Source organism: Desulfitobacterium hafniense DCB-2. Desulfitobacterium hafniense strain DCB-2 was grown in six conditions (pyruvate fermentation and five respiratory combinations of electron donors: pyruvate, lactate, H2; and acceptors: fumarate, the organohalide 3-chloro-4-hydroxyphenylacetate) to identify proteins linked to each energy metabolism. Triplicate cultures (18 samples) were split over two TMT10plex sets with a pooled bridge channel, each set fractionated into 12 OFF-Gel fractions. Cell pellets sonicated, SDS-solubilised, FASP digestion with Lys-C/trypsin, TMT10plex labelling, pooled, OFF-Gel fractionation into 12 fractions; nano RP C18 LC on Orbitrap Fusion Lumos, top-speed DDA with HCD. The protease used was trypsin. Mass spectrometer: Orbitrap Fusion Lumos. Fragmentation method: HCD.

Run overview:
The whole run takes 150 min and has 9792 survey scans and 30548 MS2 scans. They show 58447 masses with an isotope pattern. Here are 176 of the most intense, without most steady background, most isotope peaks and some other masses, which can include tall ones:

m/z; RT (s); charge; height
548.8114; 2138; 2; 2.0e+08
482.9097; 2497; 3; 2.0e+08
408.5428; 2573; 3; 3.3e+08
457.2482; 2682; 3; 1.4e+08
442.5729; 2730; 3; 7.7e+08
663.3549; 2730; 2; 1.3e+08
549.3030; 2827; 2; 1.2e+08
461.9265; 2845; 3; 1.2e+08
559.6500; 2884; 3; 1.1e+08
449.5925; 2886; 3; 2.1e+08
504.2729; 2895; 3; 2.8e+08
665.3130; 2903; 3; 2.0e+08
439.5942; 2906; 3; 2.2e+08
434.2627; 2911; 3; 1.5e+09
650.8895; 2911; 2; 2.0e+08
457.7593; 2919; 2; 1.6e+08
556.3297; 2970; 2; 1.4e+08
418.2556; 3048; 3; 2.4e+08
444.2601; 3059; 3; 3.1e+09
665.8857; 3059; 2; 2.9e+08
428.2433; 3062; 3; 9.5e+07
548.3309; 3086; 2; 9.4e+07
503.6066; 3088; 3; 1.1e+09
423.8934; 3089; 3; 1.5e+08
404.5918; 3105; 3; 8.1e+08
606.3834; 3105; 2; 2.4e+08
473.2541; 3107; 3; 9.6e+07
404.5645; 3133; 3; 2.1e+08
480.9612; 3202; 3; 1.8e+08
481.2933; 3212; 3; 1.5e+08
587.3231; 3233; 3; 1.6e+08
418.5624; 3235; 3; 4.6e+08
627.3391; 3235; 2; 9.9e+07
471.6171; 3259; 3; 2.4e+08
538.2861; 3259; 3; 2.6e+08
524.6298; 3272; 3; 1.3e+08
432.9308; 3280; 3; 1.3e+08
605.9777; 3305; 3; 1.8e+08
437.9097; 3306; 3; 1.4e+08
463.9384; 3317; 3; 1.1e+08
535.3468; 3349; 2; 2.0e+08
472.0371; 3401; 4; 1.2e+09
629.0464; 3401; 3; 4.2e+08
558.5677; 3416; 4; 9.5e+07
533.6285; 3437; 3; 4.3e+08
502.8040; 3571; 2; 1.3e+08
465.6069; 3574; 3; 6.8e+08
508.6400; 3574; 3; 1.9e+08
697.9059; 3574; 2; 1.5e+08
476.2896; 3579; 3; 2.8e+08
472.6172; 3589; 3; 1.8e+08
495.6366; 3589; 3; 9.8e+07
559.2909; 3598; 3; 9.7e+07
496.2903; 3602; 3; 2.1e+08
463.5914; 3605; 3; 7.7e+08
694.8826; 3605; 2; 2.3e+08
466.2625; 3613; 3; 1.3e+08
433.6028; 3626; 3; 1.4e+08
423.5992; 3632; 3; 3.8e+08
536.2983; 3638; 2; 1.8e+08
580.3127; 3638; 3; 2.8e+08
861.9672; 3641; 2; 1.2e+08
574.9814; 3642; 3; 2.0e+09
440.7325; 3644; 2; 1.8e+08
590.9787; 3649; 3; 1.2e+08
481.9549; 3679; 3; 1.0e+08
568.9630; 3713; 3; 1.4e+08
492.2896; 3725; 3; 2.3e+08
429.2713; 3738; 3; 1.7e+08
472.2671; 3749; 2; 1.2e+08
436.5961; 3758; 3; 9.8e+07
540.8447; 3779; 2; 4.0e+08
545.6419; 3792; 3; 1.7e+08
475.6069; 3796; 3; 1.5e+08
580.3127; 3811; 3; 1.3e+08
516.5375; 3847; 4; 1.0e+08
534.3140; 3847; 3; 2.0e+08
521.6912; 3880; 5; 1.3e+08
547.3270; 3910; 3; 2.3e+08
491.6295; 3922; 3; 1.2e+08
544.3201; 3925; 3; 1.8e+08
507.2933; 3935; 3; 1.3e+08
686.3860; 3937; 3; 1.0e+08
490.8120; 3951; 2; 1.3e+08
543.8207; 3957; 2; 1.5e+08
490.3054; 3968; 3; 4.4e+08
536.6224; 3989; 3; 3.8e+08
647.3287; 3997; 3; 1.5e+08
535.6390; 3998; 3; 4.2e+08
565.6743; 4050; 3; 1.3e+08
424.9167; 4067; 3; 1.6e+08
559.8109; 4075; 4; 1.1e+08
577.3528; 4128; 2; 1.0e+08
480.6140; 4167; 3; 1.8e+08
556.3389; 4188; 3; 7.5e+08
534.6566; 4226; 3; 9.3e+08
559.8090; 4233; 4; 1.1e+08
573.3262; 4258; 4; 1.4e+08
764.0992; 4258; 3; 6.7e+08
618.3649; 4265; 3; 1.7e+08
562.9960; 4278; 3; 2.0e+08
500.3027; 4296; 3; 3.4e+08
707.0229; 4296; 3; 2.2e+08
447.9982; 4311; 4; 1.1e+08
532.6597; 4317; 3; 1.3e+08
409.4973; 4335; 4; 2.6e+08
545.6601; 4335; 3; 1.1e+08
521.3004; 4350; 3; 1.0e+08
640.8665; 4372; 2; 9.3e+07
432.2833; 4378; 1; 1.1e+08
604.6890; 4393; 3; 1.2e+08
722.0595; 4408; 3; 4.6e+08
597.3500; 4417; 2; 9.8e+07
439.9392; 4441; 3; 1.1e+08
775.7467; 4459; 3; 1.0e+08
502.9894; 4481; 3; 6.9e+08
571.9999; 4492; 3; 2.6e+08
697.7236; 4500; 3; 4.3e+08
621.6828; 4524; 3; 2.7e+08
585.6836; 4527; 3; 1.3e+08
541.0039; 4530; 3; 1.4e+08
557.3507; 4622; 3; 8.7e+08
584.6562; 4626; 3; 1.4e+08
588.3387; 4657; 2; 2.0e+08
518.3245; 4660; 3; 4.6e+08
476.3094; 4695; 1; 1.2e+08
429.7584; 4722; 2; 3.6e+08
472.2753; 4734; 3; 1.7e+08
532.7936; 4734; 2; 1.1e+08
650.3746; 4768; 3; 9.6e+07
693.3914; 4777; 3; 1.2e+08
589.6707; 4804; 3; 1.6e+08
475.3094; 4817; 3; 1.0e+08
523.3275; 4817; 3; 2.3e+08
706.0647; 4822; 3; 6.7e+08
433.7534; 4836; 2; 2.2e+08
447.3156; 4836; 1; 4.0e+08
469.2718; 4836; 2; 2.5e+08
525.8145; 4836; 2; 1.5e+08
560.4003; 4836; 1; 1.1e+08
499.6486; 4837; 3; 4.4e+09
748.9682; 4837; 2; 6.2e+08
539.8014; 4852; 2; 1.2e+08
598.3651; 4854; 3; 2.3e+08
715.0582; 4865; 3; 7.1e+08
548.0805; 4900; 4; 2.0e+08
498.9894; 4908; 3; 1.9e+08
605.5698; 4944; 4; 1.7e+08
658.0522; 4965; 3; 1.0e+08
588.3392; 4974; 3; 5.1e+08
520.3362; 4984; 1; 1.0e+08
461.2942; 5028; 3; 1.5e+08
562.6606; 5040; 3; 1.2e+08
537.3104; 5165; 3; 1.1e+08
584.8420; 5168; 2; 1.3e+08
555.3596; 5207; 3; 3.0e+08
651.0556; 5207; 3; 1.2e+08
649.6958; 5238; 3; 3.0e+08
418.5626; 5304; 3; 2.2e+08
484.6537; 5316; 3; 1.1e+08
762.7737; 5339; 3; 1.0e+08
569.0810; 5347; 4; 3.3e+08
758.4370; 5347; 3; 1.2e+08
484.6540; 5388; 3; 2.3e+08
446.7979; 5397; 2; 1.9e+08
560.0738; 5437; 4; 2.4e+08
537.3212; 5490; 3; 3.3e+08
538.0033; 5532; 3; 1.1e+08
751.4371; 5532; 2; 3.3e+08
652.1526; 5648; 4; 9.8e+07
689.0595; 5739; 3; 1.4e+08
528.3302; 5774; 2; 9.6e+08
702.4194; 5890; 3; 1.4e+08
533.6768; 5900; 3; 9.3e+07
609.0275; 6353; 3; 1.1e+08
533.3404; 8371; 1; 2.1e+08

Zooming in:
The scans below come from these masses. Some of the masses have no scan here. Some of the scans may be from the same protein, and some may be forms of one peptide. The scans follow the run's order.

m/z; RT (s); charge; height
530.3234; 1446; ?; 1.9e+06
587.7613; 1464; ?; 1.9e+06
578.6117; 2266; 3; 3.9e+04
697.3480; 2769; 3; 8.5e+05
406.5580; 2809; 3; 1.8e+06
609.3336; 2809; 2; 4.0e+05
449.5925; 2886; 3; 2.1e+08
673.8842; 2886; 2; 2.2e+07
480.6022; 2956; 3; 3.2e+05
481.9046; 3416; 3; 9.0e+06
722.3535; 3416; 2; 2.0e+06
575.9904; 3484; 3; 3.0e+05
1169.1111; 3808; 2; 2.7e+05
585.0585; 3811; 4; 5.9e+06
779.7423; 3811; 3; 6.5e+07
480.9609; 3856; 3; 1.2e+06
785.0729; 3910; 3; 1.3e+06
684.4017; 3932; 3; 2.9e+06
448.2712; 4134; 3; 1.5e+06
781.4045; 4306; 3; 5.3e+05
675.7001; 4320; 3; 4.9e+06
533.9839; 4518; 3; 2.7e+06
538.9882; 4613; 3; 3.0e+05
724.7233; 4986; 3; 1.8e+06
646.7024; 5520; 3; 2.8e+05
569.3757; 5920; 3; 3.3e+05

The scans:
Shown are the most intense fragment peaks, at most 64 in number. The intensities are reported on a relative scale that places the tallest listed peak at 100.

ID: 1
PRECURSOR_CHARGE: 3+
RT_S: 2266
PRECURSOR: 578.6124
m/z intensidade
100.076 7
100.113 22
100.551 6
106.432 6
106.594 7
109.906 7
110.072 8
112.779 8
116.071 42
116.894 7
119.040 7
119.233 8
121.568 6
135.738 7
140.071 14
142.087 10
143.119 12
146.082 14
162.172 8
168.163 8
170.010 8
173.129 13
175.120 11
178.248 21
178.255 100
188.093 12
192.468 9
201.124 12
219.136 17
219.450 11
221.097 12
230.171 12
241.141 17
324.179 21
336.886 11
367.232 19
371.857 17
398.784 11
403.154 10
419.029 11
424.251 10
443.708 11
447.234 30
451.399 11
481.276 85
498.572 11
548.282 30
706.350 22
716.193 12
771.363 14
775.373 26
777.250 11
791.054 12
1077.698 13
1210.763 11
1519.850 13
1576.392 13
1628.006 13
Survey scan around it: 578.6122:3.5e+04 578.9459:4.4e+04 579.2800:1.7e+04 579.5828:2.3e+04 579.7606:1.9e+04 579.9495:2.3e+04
Identified fragments: no assignments
Peptide matches: no peptide assigned

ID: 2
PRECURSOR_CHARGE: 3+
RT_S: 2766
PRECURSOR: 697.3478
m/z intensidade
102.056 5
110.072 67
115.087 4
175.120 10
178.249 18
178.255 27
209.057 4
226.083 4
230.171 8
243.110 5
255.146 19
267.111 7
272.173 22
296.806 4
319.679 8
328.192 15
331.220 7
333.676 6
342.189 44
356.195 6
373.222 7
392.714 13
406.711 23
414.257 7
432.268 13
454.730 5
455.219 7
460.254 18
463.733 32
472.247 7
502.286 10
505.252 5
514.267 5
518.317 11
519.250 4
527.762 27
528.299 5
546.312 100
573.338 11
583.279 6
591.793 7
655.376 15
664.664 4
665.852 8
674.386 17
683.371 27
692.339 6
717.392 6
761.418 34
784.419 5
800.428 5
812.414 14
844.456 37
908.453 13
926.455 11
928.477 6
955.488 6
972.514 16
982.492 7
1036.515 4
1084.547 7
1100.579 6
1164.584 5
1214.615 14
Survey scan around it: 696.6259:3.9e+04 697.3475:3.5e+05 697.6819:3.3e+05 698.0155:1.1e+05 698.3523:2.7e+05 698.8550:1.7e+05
Identified fragments: y1 = 175.120, y2 = 272.173, y3 = 373.222, y4 = 460.254, y5 = 573.338, y6 = 674.386, y7 = 761.418, y8 = 908.453, y8++ = 454.730, y9 = 1036.515, y10 = 1164.584, b1 = 331.220, b2 = 432.268, b3 = 546.312, b4 = 683.371, b4++ = 342.189, b5 = 812.414, b5++ = 406.711, b6 = 926.455, b6++ = 463.733, b7++ = 527.762, b8++ = 591.793, y2-NH3 = 255.146, y3-NH3 = 356.195, y8-CH4SO = 844.456, y9-CH4SO = 972.514, y10-CH4SO = 1100.579, y11-CH4SO = 1214.615, b2-H2O = 414.257, b3-H2O = 528.299, b4-NH3++ = 333.676, b6-NH3++ = 455.219, b7-NH3++ = 519.250, b8-NH3++ = 583.279, a3 = 518.317, a4 = 655.376, a5 = 784.419, int NQ = 243.110, int HE = 267.111, Imm-E = 102.056, Imm-H = 110.072, cleaved tag = 230.171
Peptide matches:
* [TMT6plex]-TTNHENQQM[Oxidation]STLSTPR (0.99)

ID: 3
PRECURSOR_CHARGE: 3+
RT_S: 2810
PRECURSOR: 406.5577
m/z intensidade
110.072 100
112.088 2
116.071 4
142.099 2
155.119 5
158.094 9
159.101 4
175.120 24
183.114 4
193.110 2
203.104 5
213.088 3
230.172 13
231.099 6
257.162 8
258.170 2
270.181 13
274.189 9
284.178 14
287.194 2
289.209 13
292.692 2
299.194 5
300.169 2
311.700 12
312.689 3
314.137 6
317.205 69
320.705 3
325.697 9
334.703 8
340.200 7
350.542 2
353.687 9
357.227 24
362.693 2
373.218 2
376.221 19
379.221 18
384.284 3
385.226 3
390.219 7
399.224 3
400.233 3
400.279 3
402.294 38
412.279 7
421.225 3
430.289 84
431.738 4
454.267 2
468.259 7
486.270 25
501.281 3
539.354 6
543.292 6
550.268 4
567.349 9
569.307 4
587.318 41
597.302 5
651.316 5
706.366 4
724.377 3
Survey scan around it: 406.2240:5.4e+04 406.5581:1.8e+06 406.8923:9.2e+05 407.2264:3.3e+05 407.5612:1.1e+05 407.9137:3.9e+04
Identified fragments: y1 = 175.120, y2 = 274.189, y3 = 421.225, y4 = 550.268, y5 = 651.316, b1 = 317.205, b2 = 430.289, b3 = 567.349, b3++ = 284.178, b4++ = 334.703, b5++ = 399.224, y1-NH3 = 158.094, y2-NH3 = 257.162, y3-CH4SO = 357.227, y4-CH4SO = 486.270, y5-CH4SO = 587.318, y6-CH4SO = 724.377, b2-H2O = 412.279, b4-H2O++ = 325.697, b5-H2O++ = 390.219, a1 = 289.209, a2 = 402.294, a3 = 539.354, p-CH4SO+++ = 385.226, int TE-CO = 203.104, int TE-H2O = 213.088, int TE = 231.099, Imm-H = 110.072, Imm-R-NH3 = 112.088, cleaved tag = 230.172
Peptide matches:
* [TMT6plex]-SLHTEM[Oxidation]VR (0.99)

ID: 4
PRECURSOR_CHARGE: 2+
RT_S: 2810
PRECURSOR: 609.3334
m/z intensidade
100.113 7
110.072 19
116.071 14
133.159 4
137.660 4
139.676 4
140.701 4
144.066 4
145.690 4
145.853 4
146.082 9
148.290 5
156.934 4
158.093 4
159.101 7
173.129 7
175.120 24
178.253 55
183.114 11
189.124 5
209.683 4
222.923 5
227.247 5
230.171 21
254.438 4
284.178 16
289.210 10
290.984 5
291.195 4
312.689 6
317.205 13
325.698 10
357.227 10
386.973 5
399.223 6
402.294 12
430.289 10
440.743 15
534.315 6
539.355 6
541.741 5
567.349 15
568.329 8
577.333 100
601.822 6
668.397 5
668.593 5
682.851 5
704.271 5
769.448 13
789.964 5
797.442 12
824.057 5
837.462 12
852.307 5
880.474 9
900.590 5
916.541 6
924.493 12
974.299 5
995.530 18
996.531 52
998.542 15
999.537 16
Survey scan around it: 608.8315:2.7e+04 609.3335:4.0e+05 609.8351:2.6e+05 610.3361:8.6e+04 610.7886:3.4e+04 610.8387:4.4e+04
Same neutral mass as scan 3, in a different charge state and at about the same time. Recurring here: scan 3's b1, b2, b3, b5++ and y1.
Identified fragments: y1 = 175.120, b1 = 317.205, b2 = 430.289, b3 = 567.349, b4 = 668.397, b5 = 797.442, b5++ = 399.223, y1-NH3 = 158.093, y3-CH4SO = 357.227, y7-CH4SO = 837.462, b4-H2O++ = 325.698, b6-CH4SO = 880.474, a1 = 289.210, a2 = 402.294, a3 = 539.355, a5 = 769.448, p-CH4SO++ = 577.333, Imm-H = 110.072, cleaved tag = 230.171
Peptide matches:
* [TMT6plex]-SLHTEM[Oxidation]VR (0.99)

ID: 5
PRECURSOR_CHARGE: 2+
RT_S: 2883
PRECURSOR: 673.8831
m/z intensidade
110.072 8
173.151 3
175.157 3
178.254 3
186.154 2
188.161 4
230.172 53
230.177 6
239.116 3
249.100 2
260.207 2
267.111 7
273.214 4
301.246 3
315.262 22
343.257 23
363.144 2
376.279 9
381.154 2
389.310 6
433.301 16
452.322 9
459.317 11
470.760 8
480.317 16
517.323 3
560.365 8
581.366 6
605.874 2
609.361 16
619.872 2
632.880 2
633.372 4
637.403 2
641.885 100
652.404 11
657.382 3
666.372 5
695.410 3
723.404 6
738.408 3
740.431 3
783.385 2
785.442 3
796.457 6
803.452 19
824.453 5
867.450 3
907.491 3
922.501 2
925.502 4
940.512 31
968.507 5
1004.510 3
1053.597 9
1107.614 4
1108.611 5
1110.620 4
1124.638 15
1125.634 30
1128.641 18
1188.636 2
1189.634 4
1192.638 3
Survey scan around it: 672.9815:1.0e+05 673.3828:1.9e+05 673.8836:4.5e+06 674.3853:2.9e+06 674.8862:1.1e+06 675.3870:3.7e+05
Identified fragments: y1 = 376.279, y4 = 738.408, y5 = 867.450, y6 = 1004.510, b1 = 343.257, b2 = 480.317, b3 = 609.361, b4 = 723.404, b5 = 824.453, y2-CH4SO = 459.317, y3-CH4SO = 560.365, y5-CH4SO = 803.452, y6-CH4SO = 940.512, b6-CH4SO = 907.491, a1 = 315.262, a2 = 452.322, a3 = 581.366, a4 = 695.410, a5 = 796.457, p-CH4SO++ = 641.885, int HEN-H2O = 363.144, int HEN = 381.154, Imm-H = 110.072, cleaved tag = 230.172
Peptide matches:
* [TMT6plex]-IHENTM[Oxidation]K[TMT6plex] (0.99)

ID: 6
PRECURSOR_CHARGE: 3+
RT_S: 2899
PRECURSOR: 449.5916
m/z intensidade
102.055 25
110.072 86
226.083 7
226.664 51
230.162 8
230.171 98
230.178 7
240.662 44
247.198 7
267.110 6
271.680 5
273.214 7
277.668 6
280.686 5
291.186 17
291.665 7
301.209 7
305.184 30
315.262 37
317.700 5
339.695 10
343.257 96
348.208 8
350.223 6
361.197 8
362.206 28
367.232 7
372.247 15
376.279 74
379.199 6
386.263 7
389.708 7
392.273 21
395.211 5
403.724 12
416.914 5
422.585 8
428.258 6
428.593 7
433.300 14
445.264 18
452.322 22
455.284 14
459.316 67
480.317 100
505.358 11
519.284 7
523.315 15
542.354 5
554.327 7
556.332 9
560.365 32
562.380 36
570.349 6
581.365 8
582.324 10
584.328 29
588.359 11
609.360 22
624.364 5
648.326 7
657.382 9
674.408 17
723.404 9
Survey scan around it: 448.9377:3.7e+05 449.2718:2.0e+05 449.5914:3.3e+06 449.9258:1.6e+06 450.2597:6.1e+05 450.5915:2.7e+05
Same neutral mass as scan 5, in a different charge state and at about the same time. Recurring here: that scan's b1, b2, b3, b4 and y1.
Identified fragments: y1 = 376.279, y2 = 523.315, y3 = 624.364, b1 = 343.257, b2 = 480.317, b2++ = 240.662, b3 = 609.360, b3++ = 305.184, b4 = 723.404, b4++ = 362.206, y2-CH4SO = 459.316, y3-CH4SO = 560.365, y4-CH4SO = 674.408, y4-NH3++ = 361.197, b5-H2O++ = 403.724, a1 = 315.262, a2 = 452.322, a3 = 581.365, p-CH4SO+++ = 428.258, int HE = 267.110, Imm-E = 102.055, Imm-H = 110.072, cleaved tag = 230.171, p-CH4SO+++ M+1 = 428.593
Peptide matches:
* [TMT6plex]-IHENTM[Oxidation]K[TMT6plex] (0.99)

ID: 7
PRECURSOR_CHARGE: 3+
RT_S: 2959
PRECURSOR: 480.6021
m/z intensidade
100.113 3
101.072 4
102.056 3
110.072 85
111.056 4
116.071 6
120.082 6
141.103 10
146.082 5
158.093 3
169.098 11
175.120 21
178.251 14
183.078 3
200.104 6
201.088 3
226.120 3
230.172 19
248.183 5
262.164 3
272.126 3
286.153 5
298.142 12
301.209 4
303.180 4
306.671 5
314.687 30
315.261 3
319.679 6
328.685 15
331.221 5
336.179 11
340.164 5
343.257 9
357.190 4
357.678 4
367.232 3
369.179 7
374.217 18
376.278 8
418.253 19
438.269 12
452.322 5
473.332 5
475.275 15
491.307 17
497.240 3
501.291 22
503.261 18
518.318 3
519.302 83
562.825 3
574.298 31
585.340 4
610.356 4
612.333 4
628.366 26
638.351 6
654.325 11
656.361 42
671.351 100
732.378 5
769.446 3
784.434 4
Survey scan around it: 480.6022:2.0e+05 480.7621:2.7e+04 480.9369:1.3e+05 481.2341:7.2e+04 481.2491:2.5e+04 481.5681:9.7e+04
Identified fragments: y1 = 175.120, y2 = 303.180, y3 = 374.217, y4 = 503.261, y5 = 574.298, y6 = 671.351, y6++ = 336.179, y7 = 784.434, b1 = 331.221, b2 = 418.253, b3 = 519.302, b4 = 656.361, b4++ = 328.685, b5 = 769.446, y1-NH3 = 158.093, y2-NH3 = 286.153, y3-NH3 = 357.190, y6-NH3 = 654.325, b3-H2O = 501.291, b4-H2O = 638.351, b4-H2O++ = 319.679, a3 = 491.307, a4 = 628.366, int PA-CO = 141.103, int PA = 169.098, int AE-H2O = 183.078, int AQ = 200.104, int AE = 201.088, int AEA = 272.126, int PAE = 298.142, int PAEA = 369.179, int PAEAQ = 497.240, Imm-Q = 101.072, Imm-E = 102.056, Imm-H = 110.072, cleaved tag = 230.172
Peptide matches:
* [TMT6plex]-TSTHIPAEAQR (0.99)

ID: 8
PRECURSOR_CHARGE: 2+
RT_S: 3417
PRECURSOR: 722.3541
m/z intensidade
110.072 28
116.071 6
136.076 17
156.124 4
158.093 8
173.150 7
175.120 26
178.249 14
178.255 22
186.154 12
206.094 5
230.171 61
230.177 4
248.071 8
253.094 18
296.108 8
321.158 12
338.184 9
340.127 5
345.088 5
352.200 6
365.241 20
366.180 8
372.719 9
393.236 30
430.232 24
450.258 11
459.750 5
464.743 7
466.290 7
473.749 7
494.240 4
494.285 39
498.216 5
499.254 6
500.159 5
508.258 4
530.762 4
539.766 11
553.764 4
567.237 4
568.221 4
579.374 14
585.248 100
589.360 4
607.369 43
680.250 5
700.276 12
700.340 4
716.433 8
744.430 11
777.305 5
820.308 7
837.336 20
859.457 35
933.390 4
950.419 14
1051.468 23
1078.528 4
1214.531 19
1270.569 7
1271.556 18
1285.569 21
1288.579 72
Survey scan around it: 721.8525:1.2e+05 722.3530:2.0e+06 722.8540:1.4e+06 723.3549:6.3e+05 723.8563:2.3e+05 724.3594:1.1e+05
Identified fragments: y1 = 175.120, y2 = 338.184, y3 = 498.216, y4 = 585.248, y5 = 700.276, y6 = 837.336, y7 = 950.419, y8 = 1051.468, b1 = 393.236, b2 = 494.285, b3 = 607.369, b4 = 744.430, b4++ = 372.719, b5 = 859.457, b5++ = 430.232, b6++ = 473.749, b7++ = 553.764, y1-NH3 = 158.093, y2-NH3 = 321.158, y4-H2O = 567.237, y4-NH3 = 568.221, y6-NH3 = 820.308, y7-NH3 = 933.390, b3-H2O = 589.360, b6-H2O++ = 464.743, a1 = 365.241, a2 = 466.290, a3 = 579.374, a4 = 716.433, int SC[Carbamidomethyl] = 248.071, int HD = 253.094, int HDS = 340.127, int TLH = 352.200, int LHD = 366.180, int HDSC[Carbamidomethyl] = 500.159, Imm-H = 110.072, Imm-Y = 136.076, cleaved tag = 230.171
Peptide matches:
* [TMT6plex]-YTLHDSC[Carbamidomethyl]YR (0.99)

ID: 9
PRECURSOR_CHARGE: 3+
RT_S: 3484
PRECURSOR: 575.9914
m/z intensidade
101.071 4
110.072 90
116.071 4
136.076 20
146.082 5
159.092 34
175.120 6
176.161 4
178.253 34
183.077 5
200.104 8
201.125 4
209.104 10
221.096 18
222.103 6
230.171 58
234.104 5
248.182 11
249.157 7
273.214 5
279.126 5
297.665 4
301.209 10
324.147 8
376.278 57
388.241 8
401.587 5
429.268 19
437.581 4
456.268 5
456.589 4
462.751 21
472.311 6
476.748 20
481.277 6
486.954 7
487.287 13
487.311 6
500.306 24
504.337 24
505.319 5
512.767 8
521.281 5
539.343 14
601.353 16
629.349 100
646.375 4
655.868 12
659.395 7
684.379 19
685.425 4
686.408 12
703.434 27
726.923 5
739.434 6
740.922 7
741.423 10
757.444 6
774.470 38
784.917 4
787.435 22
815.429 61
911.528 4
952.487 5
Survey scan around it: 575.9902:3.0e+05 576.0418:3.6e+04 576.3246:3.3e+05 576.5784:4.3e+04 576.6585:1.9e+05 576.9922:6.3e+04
Identified fragments: y1 = 376.278, y2 = 504.337, y4 = 703.434, y5 = 774.470, y6 = 911.528, y6++ = 456.268, b1 = 301.209, b2 = 429.268, b3 = 500.306, b4 = 629.349, b5 = 815.429, b6 = 952.487, b6++ = 476.748, y2-NH3 = 487.311, y4-H2O = 685.425, y4-NH3 = 686.408, y5-NH3 = 757.444, a1 = 273.214, a3 = 472.311, a4 = 601.353, a5 = 787.435, int QA = 200.104, int HA = 209.104, int WH = 324.147, Imm-Q = 101.071, Imm-H = 110.072, Imm-W = 159.092, cleaved tag = 230.171
Peptide matches:
* [TMT6plex]-AQAEWHAQAQK[TMT6plex] (0.75)

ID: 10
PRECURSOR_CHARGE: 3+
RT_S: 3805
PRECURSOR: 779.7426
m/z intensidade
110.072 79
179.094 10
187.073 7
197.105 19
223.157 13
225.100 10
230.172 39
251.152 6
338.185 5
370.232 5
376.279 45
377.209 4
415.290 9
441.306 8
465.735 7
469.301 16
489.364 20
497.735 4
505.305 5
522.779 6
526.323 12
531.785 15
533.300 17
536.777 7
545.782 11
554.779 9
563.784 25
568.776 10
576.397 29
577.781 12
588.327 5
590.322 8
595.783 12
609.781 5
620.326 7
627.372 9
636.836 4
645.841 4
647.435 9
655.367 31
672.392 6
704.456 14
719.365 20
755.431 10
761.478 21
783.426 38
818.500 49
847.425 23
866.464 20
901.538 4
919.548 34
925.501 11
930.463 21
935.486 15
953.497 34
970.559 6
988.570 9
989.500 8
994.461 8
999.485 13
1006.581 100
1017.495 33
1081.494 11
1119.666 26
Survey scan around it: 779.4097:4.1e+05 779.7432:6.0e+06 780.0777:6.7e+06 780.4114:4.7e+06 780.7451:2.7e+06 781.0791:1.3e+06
Identified fragments: y1 = 376.279, y2 = 489.364, y3 = 576.397, y4 = 647.435, y5 = 704.456, y6 = 761.478, y7 = 818.500, y8 = 919.548, y9 = 1006.581, y10 = 1119.666, b1 = 377.209, b3 = 533.300, b4 = 590.322, b5 = 719.365, b6 = 847.425, b7 = 994.461, b8 = 1081.494, b9++ = 609.781, y8-H2O = 901.538, y9-H2O = 988.570, b2-CH4SO = 370.232, b3-CH4SO = 469.301, b4-CH4SO = 526.323, b5-CH4SO = 655.367, b6-CH4SO = 783.426, b7-CH4SO = 930.463, b8-CH4SO = 1017.495, a3 = 505.305, int GE = 187.073, int SH-CO = 197.105, int HI-CO = 223.157, int SH = 225.100, int HI = 251.152, int SHI = 338.185, Imm-H = 110.072, cleaved tag = 230.172
Peptide matches:
* [TMT6plex]-M[Oxidation]GVGEQM[Oxidation]SHISTGGGASLK[TMT6plex] (0.99)

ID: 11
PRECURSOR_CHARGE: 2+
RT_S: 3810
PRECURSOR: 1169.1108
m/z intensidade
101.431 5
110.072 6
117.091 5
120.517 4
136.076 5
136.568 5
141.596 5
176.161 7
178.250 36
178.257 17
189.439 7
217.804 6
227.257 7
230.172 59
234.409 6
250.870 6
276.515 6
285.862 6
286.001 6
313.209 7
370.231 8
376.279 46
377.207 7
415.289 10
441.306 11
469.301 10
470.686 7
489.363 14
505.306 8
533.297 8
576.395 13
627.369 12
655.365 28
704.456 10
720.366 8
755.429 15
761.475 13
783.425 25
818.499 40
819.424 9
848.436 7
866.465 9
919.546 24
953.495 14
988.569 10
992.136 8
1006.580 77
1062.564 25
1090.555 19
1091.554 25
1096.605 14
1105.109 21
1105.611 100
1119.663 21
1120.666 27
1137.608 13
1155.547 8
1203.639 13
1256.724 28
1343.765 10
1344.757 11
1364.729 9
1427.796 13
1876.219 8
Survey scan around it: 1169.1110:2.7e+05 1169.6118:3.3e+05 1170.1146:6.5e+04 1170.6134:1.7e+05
Same neutral mass as scan 10, at another charge and at about the same time. The peaks in common include scan 10's y2, y3, y5, y6, y7, y8, y9 and y10.
Identified fragments: y1 = 376.279, y2 = 489.363, y3 = 576.395, y5 = 704.456, y6 = 761.475, y7 = 818.499, y8 = 919.546, y9 = 1006.580, y10 = 1119.663, y11 = 1256.724, y12 = 1343.765, b1 = 377.207, b3 = 533.297, y9-H2O = 988.569, b2-CH4SO = 370.231, b3-CH4SO = 469.301, b5-CH4SO = 655.365, b6-CH4SO = 783.425, a3 = 505.306, Imm-H = 110.072, cleaved tag = 230.172, y10 M+1 = 1120.666, y12 M+1 = 1344.757
Peptide matches:
* [TMT6plex]-M[Oxidation]GVGEQM[Oxidation]SHISTGGGASLK[TMT6plex] (0.99)

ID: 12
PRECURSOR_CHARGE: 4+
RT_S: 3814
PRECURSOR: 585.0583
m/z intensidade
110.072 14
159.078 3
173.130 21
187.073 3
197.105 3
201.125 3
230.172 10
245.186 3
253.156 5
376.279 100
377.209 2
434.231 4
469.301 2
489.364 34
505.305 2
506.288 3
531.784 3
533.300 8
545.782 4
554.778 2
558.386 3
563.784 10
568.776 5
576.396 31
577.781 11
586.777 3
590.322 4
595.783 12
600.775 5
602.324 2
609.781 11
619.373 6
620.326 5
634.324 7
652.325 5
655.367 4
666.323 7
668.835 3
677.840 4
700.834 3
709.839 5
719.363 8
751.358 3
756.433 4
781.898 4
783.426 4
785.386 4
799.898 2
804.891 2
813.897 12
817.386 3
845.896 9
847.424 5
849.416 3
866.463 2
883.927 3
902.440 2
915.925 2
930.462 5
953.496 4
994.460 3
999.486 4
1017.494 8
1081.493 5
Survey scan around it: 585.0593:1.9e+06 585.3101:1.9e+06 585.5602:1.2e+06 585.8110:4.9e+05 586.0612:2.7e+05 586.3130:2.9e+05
Same neutral mass as scan 10, in a different charge state and at about the same time. The peaks in common include scan 10's b5, b6, b7, b8, b9++, y1, y2 and y3.
Identified fragments: y1 = 376.279, y2 = 489.364, y2++ = 245.186, y3 = 576.396, b1 = 377.209, b2 = 434.231, b3 = 533.300, b4 = 590.322, b5 = 719.363, b6 = 847.424, b7 = 994.460, b8 = 1081.493, b9++ = 609.781, b10++ = 666.323, b11++ = 709.839, b14++ = 817.386, b15++ = 845.896, y3-H2O = 558.386, b3-CH4SO = 469.301, b5-CH4SO = 655.367, b6-CH4SO = 783.426, b7-CH4SO = 930.462, b8-CH4SO = 1017.494, b9-H2O++ = 600.775, b11-H2O++ = 700.834, b12-H2O++ = 751.358, b17-H2O++ = 915.925, a3 = 505.305, int TG = 159.078, int IS-CO = 173.130, int GE = 187.073, int IS = 201.125, Imm-H = 110.072, cleaved tag = 230.172
Peptide matches:
* [TMT6plex]-M[Oxidation]GVGEQM[Oxidation]SHISTGGGASLK[TMT6plex] (0.99)

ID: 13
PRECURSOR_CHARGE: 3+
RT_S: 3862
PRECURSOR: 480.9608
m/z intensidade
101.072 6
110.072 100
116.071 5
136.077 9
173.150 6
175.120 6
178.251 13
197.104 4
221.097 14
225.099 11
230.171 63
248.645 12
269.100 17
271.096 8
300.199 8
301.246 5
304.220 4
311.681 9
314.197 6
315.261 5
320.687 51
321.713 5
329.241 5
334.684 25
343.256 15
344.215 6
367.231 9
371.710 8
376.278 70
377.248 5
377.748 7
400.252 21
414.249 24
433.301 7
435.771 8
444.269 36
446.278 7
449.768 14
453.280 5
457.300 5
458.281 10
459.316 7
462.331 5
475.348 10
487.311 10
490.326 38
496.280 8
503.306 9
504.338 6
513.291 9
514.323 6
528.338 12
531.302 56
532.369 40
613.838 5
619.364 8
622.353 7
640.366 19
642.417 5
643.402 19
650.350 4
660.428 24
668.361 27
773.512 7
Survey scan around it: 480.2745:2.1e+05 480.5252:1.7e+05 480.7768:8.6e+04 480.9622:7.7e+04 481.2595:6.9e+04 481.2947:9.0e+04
Identified fragments: y1 = 376.278, y2 = 475.348, y3 = 532.369, y4 = 660.428, y5 = 773.512, b1 = 329.241, b2 = 444.269, b3 = 531.302, b4 = 668.361, b4++ = 334.684, y4-H2O = 642.417, y4-NH3 = 643.402, b3-H2O = 513.291, b4-H2O = 650.350, a1 = 301.246, a3 = 503.306, a4 = 640.366, int SH-CO = 197.104, int SH = 225.099, Imm-Q = 101.072, Imm-H = 110.072, cleaved tag = 230.171
Peptide matches:
* [TMT6plex]-VDSHLQGVK[TMT6plex] (0.99)

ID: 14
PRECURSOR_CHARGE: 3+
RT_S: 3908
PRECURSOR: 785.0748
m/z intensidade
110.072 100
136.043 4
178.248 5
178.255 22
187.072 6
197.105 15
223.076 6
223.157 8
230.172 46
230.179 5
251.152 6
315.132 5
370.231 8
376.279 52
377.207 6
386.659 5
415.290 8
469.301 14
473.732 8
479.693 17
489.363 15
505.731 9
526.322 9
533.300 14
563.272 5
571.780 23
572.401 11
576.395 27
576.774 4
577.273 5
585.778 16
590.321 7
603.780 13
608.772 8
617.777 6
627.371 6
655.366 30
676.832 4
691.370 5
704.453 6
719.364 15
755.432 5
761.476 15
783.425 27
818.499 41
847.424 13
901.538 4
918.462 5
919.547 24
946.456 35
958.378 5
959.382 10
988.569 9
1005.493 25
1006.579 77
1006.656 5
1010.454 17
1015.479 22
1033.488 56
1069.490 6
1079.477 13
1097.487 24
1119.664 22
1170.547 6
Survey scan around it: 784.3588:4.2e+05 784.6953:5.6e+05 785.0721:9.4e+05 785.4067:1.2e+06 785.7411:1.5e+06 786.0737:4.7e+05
Compared with scan 11, this peptide measures about 16.00 Da heavier. Shared peaks include scan 11's y2, y3, y5, y6, y7, y8, y9 and y10.
Identified fragments: y1 = 376.279, y2 = 489.363, y3 = 576.395, y5 = 704.453, y6 = 761.476, y7 = 818.499, y8 = 919.547, y9 = 1006.579, y10 = 1119.664, b1 = 377.207, b3 = 533.300, b4 = 590.321, b5 = 719.364, b6 = 847.424, b7 = 1010.454, b8 = 1097.487, b9++ = 617.777, y8-H2O = 901.538, y9-H2O = 988.569, b2-CH4SO = 370.231, b3-CH4SO = 469.301, b4-CH4SO = 526.322, b5-CH4SO = 655.366, b6-CH4SO = 783.425, b7-CH4SO = 946.456, b8-CH4SO = 1033.488, b8-H2O = 1079.477, b9-CH4SO = 1170.547, b9-H2O++ = 608.772, a5 = 691.370, a8 = 1069.490, int GE = 187.072, int HI-CO = 223.157, int HI = 251.152, int GEQ = 315.132, Imm-H = 110.072, cleaved tag = 230.172
Peptide matches:
* [TMT6plex]-M[Oxidation]GVGEQM[Dioxidation]SHISTGGGASLK[TMT6plex] (0.90)

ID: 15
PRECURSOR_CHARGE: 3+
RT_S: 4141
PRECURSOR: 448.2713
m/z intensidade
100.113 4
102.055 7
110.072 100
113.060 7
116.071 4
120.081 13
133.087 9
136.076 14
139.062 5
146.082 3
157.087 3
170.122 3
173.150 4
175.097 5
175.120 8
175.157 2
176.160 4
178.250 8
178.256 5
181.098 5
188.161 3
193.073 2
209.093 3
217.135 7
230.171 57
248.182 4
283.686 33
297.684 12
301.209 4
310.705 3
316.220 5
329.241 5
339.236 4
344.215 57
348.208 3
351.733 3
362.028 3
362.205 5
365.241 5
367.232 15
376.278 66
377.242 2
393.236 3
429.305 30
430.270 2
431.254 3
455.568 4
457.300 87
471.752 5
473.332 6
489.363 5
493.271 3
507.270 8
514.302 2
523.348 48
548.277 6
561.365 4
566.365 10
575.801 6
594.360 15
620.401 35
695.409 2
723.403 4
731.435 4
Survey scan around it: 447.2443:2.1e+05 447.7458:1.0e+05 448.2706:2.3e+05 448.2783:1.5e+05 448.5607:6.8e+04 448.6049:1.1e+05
Identified fragments: y1 = 376.278, y2 = 523.348, y3 = 620.401, y3++ = 310.705, b1 = 344.215, b2 = 457.300, b3 = 594.360, b3++ = 297.684, b4 = 723.403, b4++ = 362.205, y4-H2O = 731.435, a1 = 316.220, a2 = 429.305, a3 = 566.365, a4 = 695.409, Imm-E = 102.055, Imm-H = 110.072, Imm-F = 120.081, cleaved tag = 230.171
Peptide matches:
* [TMT6plex]-NLHEPFK[TMT6plex] (0.99)

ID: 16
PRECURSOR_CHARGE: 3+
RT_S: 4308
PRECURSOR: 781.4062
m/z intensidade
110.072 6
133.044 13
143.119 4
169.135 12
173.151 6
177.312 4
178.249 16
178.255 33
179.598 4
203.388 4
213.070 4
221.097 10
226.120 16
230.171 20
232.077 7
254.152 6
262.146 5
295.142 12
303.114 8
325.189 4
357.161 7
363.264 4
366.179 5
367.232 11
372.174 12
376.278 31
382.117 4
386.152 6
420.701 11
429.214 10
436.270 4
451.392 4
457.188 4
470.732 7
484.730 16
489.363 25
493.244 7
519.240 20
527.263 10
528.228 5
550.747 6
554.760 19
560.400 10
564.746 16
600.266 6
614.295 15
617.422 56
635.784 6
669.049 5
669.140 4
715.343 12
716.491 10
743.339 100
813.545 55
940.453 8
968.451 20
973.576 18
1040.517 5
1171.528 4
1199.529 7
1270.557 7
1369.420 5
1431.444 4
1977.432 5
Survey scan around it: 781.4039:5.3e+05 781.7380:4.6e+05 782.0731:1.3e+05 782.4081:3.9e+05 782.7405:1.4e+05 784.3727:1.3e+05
Identified fragments: y1 = 376.278, y2 = 489.363, y3 = 560.400, y4 = 617.422, y5 = 716.491, y6 = 813.545, y7 = 973.576, b1 = 367.232, b2 = 527.263, b3 = 614.295, b4 = 743.339, b4++ = 372.174, b5++ = 420.701, b6 = 968.451, b6++ = 484.730, b7++ = 564.746, b8 = 1199.529, b8++ = 600.266, b9 = 1270.557, b9++ = 635.784, a4 = 715.343, a6 = 940.453, a8 = 1171.528, int PQ = 226.120, int C[Carbamidomethyl]A = 232.077, int PVG = 254.152, int C[Carbamidomethyl]AA = 303.114, int PVGA = 325.189, int VC[Carbamidomethyl]P = 357.161, int PQC[Carbamidomethyl] = 386.152, int PQC[Carbamidomethyl]A = 457.188, int PQC[Carbamidomethyl]AA = 528.228, Imm-H = 110.072, Imm-C(cam) = 133.044, cleaved tag = 230.171
Peptide matches:
* [TMT6plex]-HC[Carbamidomethyl]SEPQC[Carbamidomethyl]AAVC[Carbamidomethyl]PVGAIK[TMT6plex] (0.99)

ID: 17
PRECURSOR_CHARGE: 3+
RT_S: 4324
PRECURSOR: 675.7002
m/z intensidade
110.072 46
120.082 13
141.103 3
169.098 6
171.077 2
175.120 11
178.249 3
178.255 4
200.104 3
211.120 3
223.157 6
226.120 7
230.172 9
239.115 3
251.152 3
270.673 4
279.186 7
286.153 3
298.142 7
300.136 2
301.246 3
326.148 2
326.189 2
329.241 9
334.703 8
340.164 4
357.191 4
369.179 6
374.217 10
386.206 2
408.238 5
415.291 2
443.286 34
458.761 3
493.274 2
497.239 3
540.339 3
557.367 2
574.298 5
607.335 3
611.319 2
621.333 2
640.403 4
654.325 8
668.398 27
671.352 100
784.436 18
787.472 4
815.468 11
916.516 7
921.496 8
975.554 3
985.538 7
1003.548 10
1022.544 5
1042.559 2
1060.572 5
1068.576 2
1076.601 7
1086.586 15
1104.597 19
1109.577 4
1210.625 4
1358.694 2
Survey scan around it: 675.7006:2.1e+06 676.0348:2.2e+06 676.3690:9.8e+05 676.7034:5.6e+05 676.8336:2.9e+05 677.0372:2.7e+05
Relative to scan 7, the neutral mass is about 585.29 Da heavier. The peaks in common include scan 7's y1, y3, y5, y6 and y7. Moved by the same mass, divided by the ion's charge: scan 7's b1 to 916.516 (b6 here), b2 to 1003.548 (b7 here), b3 to 1104.597 (b8 here), b4++ to 621.333 (b9++ here).
Identified fragments: y1 = 175.120, y3 = 374.217, y5 = 574.298, y6 = 671.352, y7 = 784.436, y8 = 921.496, y9 = 1022.544, y10 = 1109.577, y11 = 1210.625, b1 = 329.241, b2 = 443.286, b3 = 540.339, b4 = 668.398, b5 = 815.468, b6 = 916.516, b7 = 1003.548, b8 = 1104.597, b9++ = 621.333, y2-NH3 = 286.153, y3-NH3 = 357.191, y6-NH3 = 654.325, b7-H2O = 985.538, b8-H2O = 1086.586, a1 = 301.246, a2 = 415.291, a4 = 640.403, a5 = 787.472, a7 = 975.554, a8 = 1076.601, int PA-CO = 141.103, int PA = 169.098, int AQ = 200.104, int TH-CO = 211.120, int HI-CO = 223.157, int PQ = 226.120, int TH = 239.115, int HI = 251.152, int PAE = 298.142, int STH = 326.148, int NPQ = 340.164, int PAEA = 369.179, int PAEAQ = 497.239, Imm-H = 110.072, Imm-F = 120.082, cleaved tag = 230.172
Peptide matches:
* [TMT6plex]-VNPQFTSTHIPAEAQR (0.99)

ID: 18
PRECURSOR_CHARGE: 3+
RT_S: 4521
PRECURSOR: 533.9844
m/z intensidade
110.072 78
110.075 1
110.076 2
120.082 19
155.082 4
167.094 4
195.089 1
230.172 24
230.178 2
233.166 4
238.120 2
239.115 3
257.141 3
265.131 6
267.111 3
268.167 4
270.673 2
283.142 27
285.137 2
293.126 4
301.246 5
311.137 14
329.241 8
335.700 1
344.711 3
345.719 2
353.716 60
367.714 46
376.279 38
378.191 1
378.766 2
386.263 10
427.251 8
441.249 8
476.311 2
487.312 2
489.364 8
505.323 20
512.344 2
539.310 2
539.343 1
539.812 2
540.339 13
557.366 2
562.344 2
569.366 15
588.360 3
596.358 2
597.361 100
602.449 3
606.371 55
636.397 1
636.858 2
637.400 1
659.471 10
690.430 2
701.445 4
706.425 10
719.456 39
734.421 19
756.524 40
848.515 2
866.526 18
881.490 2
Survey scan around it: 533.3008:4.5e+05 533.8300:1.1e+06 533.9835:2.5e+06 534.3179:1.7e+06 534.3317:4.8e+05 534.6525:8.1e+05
Identified fragments: y1 = 376.279, y2 = 505.323, y3 = 606.371, y4 = 719.456, y5 = 866.526, b1 = 329.241, b2 = 386.263, b4 = 540.339, b5 = 597.361, b6 = 734.421, b6++ = 367.714, b7 = 881.490, b7++ = 441.249, y2-H2O = 487.312, y3-H2O = 588.360, y4-H2O = 701.445, y5-H2O = 848.515, b9-H2O++ = 539.310, a1 = 301.246, a4 = 512.344, a5 = 569.366, a6 = 706.425, int GP = 155.082, int GH-CO = 167.094, int GH = 195.089, int HF-CO = 257.141, int HF = 285.137, Imm-H = 110.072, Imm-F = 120.082, cleaved tag = 230.172, b9-H2O++ M+1 = 539.812
Peptide matches:
* [TMT6plex]-VGPGGHFLTQ[Deamidated]K[TMT6plex] (0.99)

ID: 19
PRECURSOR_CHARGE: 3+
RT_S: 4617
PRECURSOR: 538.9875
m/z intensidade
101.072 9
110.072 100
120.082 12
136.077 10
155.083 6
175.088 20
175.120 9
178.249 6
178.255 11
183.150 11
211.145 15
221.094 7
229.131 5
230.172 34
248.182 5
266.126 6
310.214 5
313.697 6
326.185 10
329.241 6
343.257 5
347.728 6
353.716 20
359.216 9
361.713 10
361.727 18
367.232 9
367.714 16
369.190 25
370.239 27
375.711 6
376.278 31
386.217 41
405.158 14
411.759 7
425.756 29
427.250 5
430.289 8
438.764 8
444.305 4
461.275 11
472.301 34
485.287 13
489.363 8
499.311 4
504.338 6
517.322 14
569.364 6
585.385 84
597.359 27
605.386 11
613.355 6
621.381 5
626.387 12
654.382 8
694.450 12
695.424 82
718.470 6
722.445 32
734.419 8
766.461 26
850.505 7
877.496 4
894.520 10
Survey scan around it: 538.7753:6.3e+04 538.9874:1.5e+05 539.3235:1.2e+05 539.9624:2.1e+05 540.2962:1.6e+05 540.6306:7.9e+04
Identified fragments: y1 = 376.278, y2 = 504.338, y3 = 605.386, y4 = 718.470, b1 = 329.241, b3 = 499.311, b5 = 613.355, b6++ = 375.711, Imm-Q = 101.072, Imm-H = 110.072, Imm-F = 120.082, cleaved tag = 230.172
Peptide matches:
* [TMT6plex]-VGP[Oxidation]GGHFLTQK[TMT6plex] (0.55)

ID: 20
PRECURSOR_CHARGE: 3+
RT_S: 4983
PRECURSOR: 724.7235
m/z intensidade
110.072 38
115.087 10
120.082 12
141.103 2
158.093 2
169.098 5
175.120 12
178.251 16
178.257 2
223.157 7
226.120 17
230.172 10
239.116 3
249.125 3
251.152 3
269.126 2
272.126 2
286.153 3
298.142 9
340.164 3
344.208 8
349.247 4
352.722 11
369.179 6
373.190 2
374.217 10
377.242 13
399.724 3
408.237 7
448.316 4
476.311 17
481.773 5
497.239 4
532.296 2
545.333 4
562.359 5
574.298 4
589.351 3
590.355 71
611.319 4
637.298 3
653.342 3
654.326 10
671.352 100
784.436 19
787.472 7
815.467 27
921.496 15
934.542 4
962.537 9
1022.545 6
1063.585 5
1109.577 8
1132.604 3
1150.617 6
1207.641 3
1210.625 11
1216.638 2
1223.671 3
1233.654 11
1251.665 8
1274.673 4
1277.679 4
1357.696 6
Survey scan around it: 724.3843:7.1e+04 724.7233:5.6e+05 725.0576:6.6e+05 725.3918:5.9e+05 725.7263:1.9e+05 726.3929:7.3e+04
Against scan 17, the neutral mass is about 147.07 Da heavier. Recurring here: scan 17's y3, y5, y6, y7, y8, y9, y10 and y11. Moved by the same mass: scan 17's b1 to 476.311 (b2 here), b2 to 590.355 (b3 here), b4 to 815.467 (b5 here), b5 to 962.537 (b6 here), b6 to 1063.585 (b7 here).
Identified fragments: y1 = 175.120, y3 = 374.217, y5 = 574.298, y6 = 671.352, y7 = 784.436, y8 = 921.496, y9 = 1022.545, y10 = 1109.577, y11 = 1210.625, y12 = 1357.696, b1 = 377.242, b2 = 476.311, b3 = 590.355, b5 = 815.467, b6 = 962.537, b7 = 1063.585, b8 = 1150.617, b9 = 1251.665, y1-NH3 = 158.093, y2-NH3 = 286.153, y6-H2O = 653.342, y6-NH3 = 654.326, b8-H2O = 1132.604, b9-H2O = 1233.654, a1 = 349.247, a2 = 448.316, a3 = 562.359, a5 = 787.472, a6 = 934.542, a9 = 1223.671, int PA-CO = 141.103, int PA = 169.098, int HI-CO = 223.157, int PQ = 226.120, int TH = 239.116, int FT = 249.125, int HI = 251.152, int AEA = 272.126, int PAE = 298.142, int NPQ = 340.164, int PAEA = 369.179, int PQF = 373.190, int PAEAQ = 497.239, Imm-H = 110.072, Imm-F = 120.082, cleaved tag = 230.172
Peptide matches:
* [TMT6plex]-FVNPQFTSTHIPAEAQR (0.99)

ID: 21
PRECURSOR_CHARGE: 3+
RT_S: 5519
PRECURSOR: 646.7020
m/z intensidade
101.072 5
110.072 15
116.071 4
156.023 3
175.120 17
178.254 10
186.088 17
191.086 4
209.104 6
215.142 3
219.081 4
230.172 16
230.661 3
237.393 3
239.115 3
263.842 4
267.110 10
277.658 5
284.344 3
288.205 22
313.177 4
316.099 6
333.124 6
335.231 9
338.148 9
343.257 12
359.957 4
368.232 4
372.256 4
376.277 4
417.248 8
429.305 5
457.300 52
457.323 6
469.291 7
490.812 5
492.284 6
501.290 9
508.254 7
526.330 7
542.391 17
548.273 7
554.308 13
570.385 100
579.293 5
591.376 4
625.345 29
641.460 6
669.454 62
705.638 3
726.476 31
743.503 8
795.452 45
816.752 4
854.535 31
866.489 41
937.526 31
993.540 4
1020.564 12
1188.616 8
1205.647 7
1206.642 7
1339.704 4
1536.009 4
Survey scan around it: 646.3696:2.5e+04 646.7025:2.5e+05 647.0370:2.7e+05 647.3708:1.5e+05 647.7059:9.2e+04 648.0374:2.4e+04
Identified fragments: y1 = 175.120, y2 = 288.205, y3 = 417.248, y4 = 554.308, y4++ = 277.658, y5 = 625.345, y5++ = 313.177, y7 = 795.452, y8 = 866.489, y9 = 937.526, b1 = 343.257, b2 = 457.300, b3 = 570.385, b4 = 669.454, b5 = 726.476, b6 = 854.535, y10-CH4SO = 1020.564, y12-CH4SO = 1205.647, a2 = 429.305, a3 = 542.391, a4 = 641.460, int GQ = 186.088, int M[Oxidation]A-CO = 191.086, int AH = 209.104, int M[Oxidation]A = 219.081, int HE-CO = 239.115, int HE = 267.110, int GQM[Oxidation] = 333.124, int AHE = 338.148, Imm-Q = 101.072, Imm-H = 110.072, cleaved tag = 230.172, y12-CH4SO M+1 = 1206.642
Peptide matches:
* [TMT6plex]-LNLVGQM[Oxidation]AAGIAHEIR (0.99)

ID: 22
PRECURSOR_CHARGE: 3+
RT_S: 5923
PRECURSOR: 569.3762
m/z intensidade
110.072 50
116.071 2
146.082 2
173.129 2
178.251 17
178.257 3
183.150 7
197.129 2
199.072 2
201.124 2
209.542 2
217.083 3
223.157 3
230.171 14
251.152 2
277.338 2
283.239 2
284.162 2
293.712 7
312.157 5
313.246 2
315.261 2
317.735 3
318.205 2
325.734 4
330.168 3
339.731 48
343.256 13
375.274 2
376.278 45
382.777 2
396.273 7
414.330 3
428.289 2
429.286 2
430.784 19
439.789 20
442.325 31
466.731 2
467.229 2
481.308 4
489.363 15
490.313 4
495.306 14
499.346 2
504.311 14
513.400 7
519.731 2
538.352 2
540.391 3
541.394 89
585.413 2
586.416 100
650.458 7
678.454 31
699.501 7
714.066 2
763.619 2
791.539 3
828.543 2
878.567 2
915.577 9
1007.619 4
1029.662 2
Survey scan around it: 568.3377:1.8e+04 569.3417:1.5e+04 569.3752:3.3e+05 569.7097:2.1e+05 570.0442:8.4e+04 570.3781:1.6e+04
Identified fragments: y1 = 376.278, y2 = 489.363, y3 = 586.416, y3++ = 293.712, y4 = 699.501, y5 = 828.543, y6 = 915.577, b1 = 343.256, b2 = 442.325, b3 = 541.394, b4 = 678.454, b4++ = 339.731, b5 = 791.539, b5++ = 396.273, b6 = 878.567, b6++ = 439.789, b7 = 1007.619, b7++ = 504.311, b6-H2O++ = 430.784, b7-H2O++ = 495.306, a1 = 315.261, a2 = 414.330, a3 = 513.400, a4 = 650.458, int IS-CO = 173.129, int SE-H2O = 199.072, int IS = 201.124, int SE = 217.083, int HI-CO = 223.157, int HI = 251.152, int ISE-H2O = 312.157, int ISE = 330.168, int HISE = 467.229, Imm-H = 110.072, cleaved tag = 230.171
Peptide matches:
* [TMT6plex]-LVVHISEIPIK[TMT6plex] (0.99)

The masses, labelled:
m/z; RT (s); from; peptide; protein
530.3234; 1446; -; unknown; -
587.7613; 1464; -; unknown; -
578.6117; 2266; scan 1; unknown; -
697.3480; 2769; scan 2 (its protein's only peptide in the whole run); [TMT6plex]-TTNHENQQM[Oxidation]STLSTPR; cbiA (rests on one peptide)
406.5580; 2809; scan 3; [TMT6plex]-SLHTEM[Oxidation]VR; histidine kinase (B8G1J5)
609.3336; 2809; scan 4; [TMT6plex]-SLHTEM[Oxidation]VR; histidine kinase (B8G1J5)
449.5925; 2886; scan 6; [TMT6plex]-IHENTM[Oxidation]K[TMT6plex]; mtgB
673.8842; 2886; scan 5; [TMT6plex]-IHENTM[Oxidation]K[TMT6plex]; mtgB
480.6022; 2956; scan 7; [TMT6plex]-TSTHIPAEAQR; Transcriptional regulator, XRE family (B8FZM1)
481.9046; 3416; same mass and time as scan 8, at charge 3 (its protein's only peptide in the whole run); [TMT6plex]-YTLHDSC[Carbamidomethyl]YR; Hydrogenase (NiFe) small subunit HydA (B8G2D9) (rests on one peptide)
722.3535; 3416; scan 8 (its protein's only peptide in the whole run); [TMT6plex]-YTLHDSC[Carbamidomethyl]YR; Hydrogenase (NiFe) small subunit HydA (B8G2D9) (rests on one peptide)
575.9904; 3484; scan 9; [TMT6plex]-AQAEWHAQAQK[TMT6plex] (uncertain); -
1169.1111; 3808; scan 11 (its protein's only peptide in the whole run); [TMT6plex]-M[Oxidation]GVGEQM[Oxidation]SHISTGGGASLK[TMT6plex]; pgk (rests on one peptide)
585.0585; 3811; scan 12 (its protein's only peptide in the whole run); [TMT6plex]-M[Oxidation]GVGEQM[Oxidation]SHISTGGGASLK[TMT6plex]; pgk (rests on one peptide)
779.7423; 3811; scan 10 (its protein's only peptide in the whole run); [TMT6plex]-M[Oxidation]GVGEQM[Oxidation]SHISTGGGASLK[TMT6plex]; pgk (rests on one peptide)
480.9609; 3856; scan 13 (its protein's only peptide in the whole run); [TMT6plex]-VDSHLQGVK[TMT6plex]; DUF1540 domain-containing protein (B8G1K6) (rests on one peptide)
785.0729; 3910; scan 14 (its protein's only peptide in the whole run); [TMT6plex]-M[Oxidation]GVGEQM[Dioxidation]SHISTGGGASLK[TMT6plex]; pgk (rests on one peptide)
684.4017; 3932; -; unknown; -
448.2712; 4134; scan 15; [TMT6plex]-NLHEPFK[TMT6plex]; histidine kinase (B8G1J5)
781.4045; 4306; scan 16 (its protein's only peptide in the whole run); [TMT6plex]-HC[Carbamidomethyl]SEPQC[Carbamidomethyl]AAVC[Carbamidomethyl]PVGAIK[TMT6plex]; 4Fe-4S ferredoxin iron-sulfur binding domain protein (B8G1C2) (rests on one peptide)
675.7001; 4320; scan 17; [TMT6plex]-VNPQFTSTHIPAEAQR; Transcriptional regulator, XRE family (B8FZM1)
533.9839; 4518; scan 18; [TMT6plex]-VGPGGHFLTQ[Deamidated]K[TMT6plex]; mtgB
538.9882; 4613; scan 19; [TMT6plex]-VGP[Oxidation]GGHFLTQK[TMT6plex] (uncertain); mtgB, if the peptide is right
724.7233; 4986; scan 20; [TMT6plex]-FVNPQFTSTHIPAEAQR; Transcriptional regulator, XRE family (B8FZM1)
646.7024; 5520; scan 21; [TMT6plex]-LNLVGQM[Oxidation]AAGIAHEIR; histidine kinase (B8G1J5)
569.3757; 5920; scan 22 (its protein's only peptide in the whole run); [TMT6plex]-LVVHISEIPIK[TMT6plex]; FAD-dependent pyridine nucleotide-disulphide oxidoreductase (B8FX31) (rests on one peptide)

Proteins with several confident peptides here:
- Scans 3, 4, 15 and 21: 3 peptides of histidine kinase (Dhaf_3229, B8G1J5). These scans cover residues 250-256, 380-387 and 391-406 of its 610 residues.
- Scans 5, 6 and 18: 2 peptides of Glycine betaine methyltransferase (mtgB, Q24SP7). These scans cover residues 19-25 and 396-406 of its 479 residues. Scan 19 may belong here too.
- Scans 7, 17 and 20: 3 peptides of Transcriptional regulator, XRE family (Dhaf_1035, B8FZM1). These scans cover residues 63-79 of its 179 residues.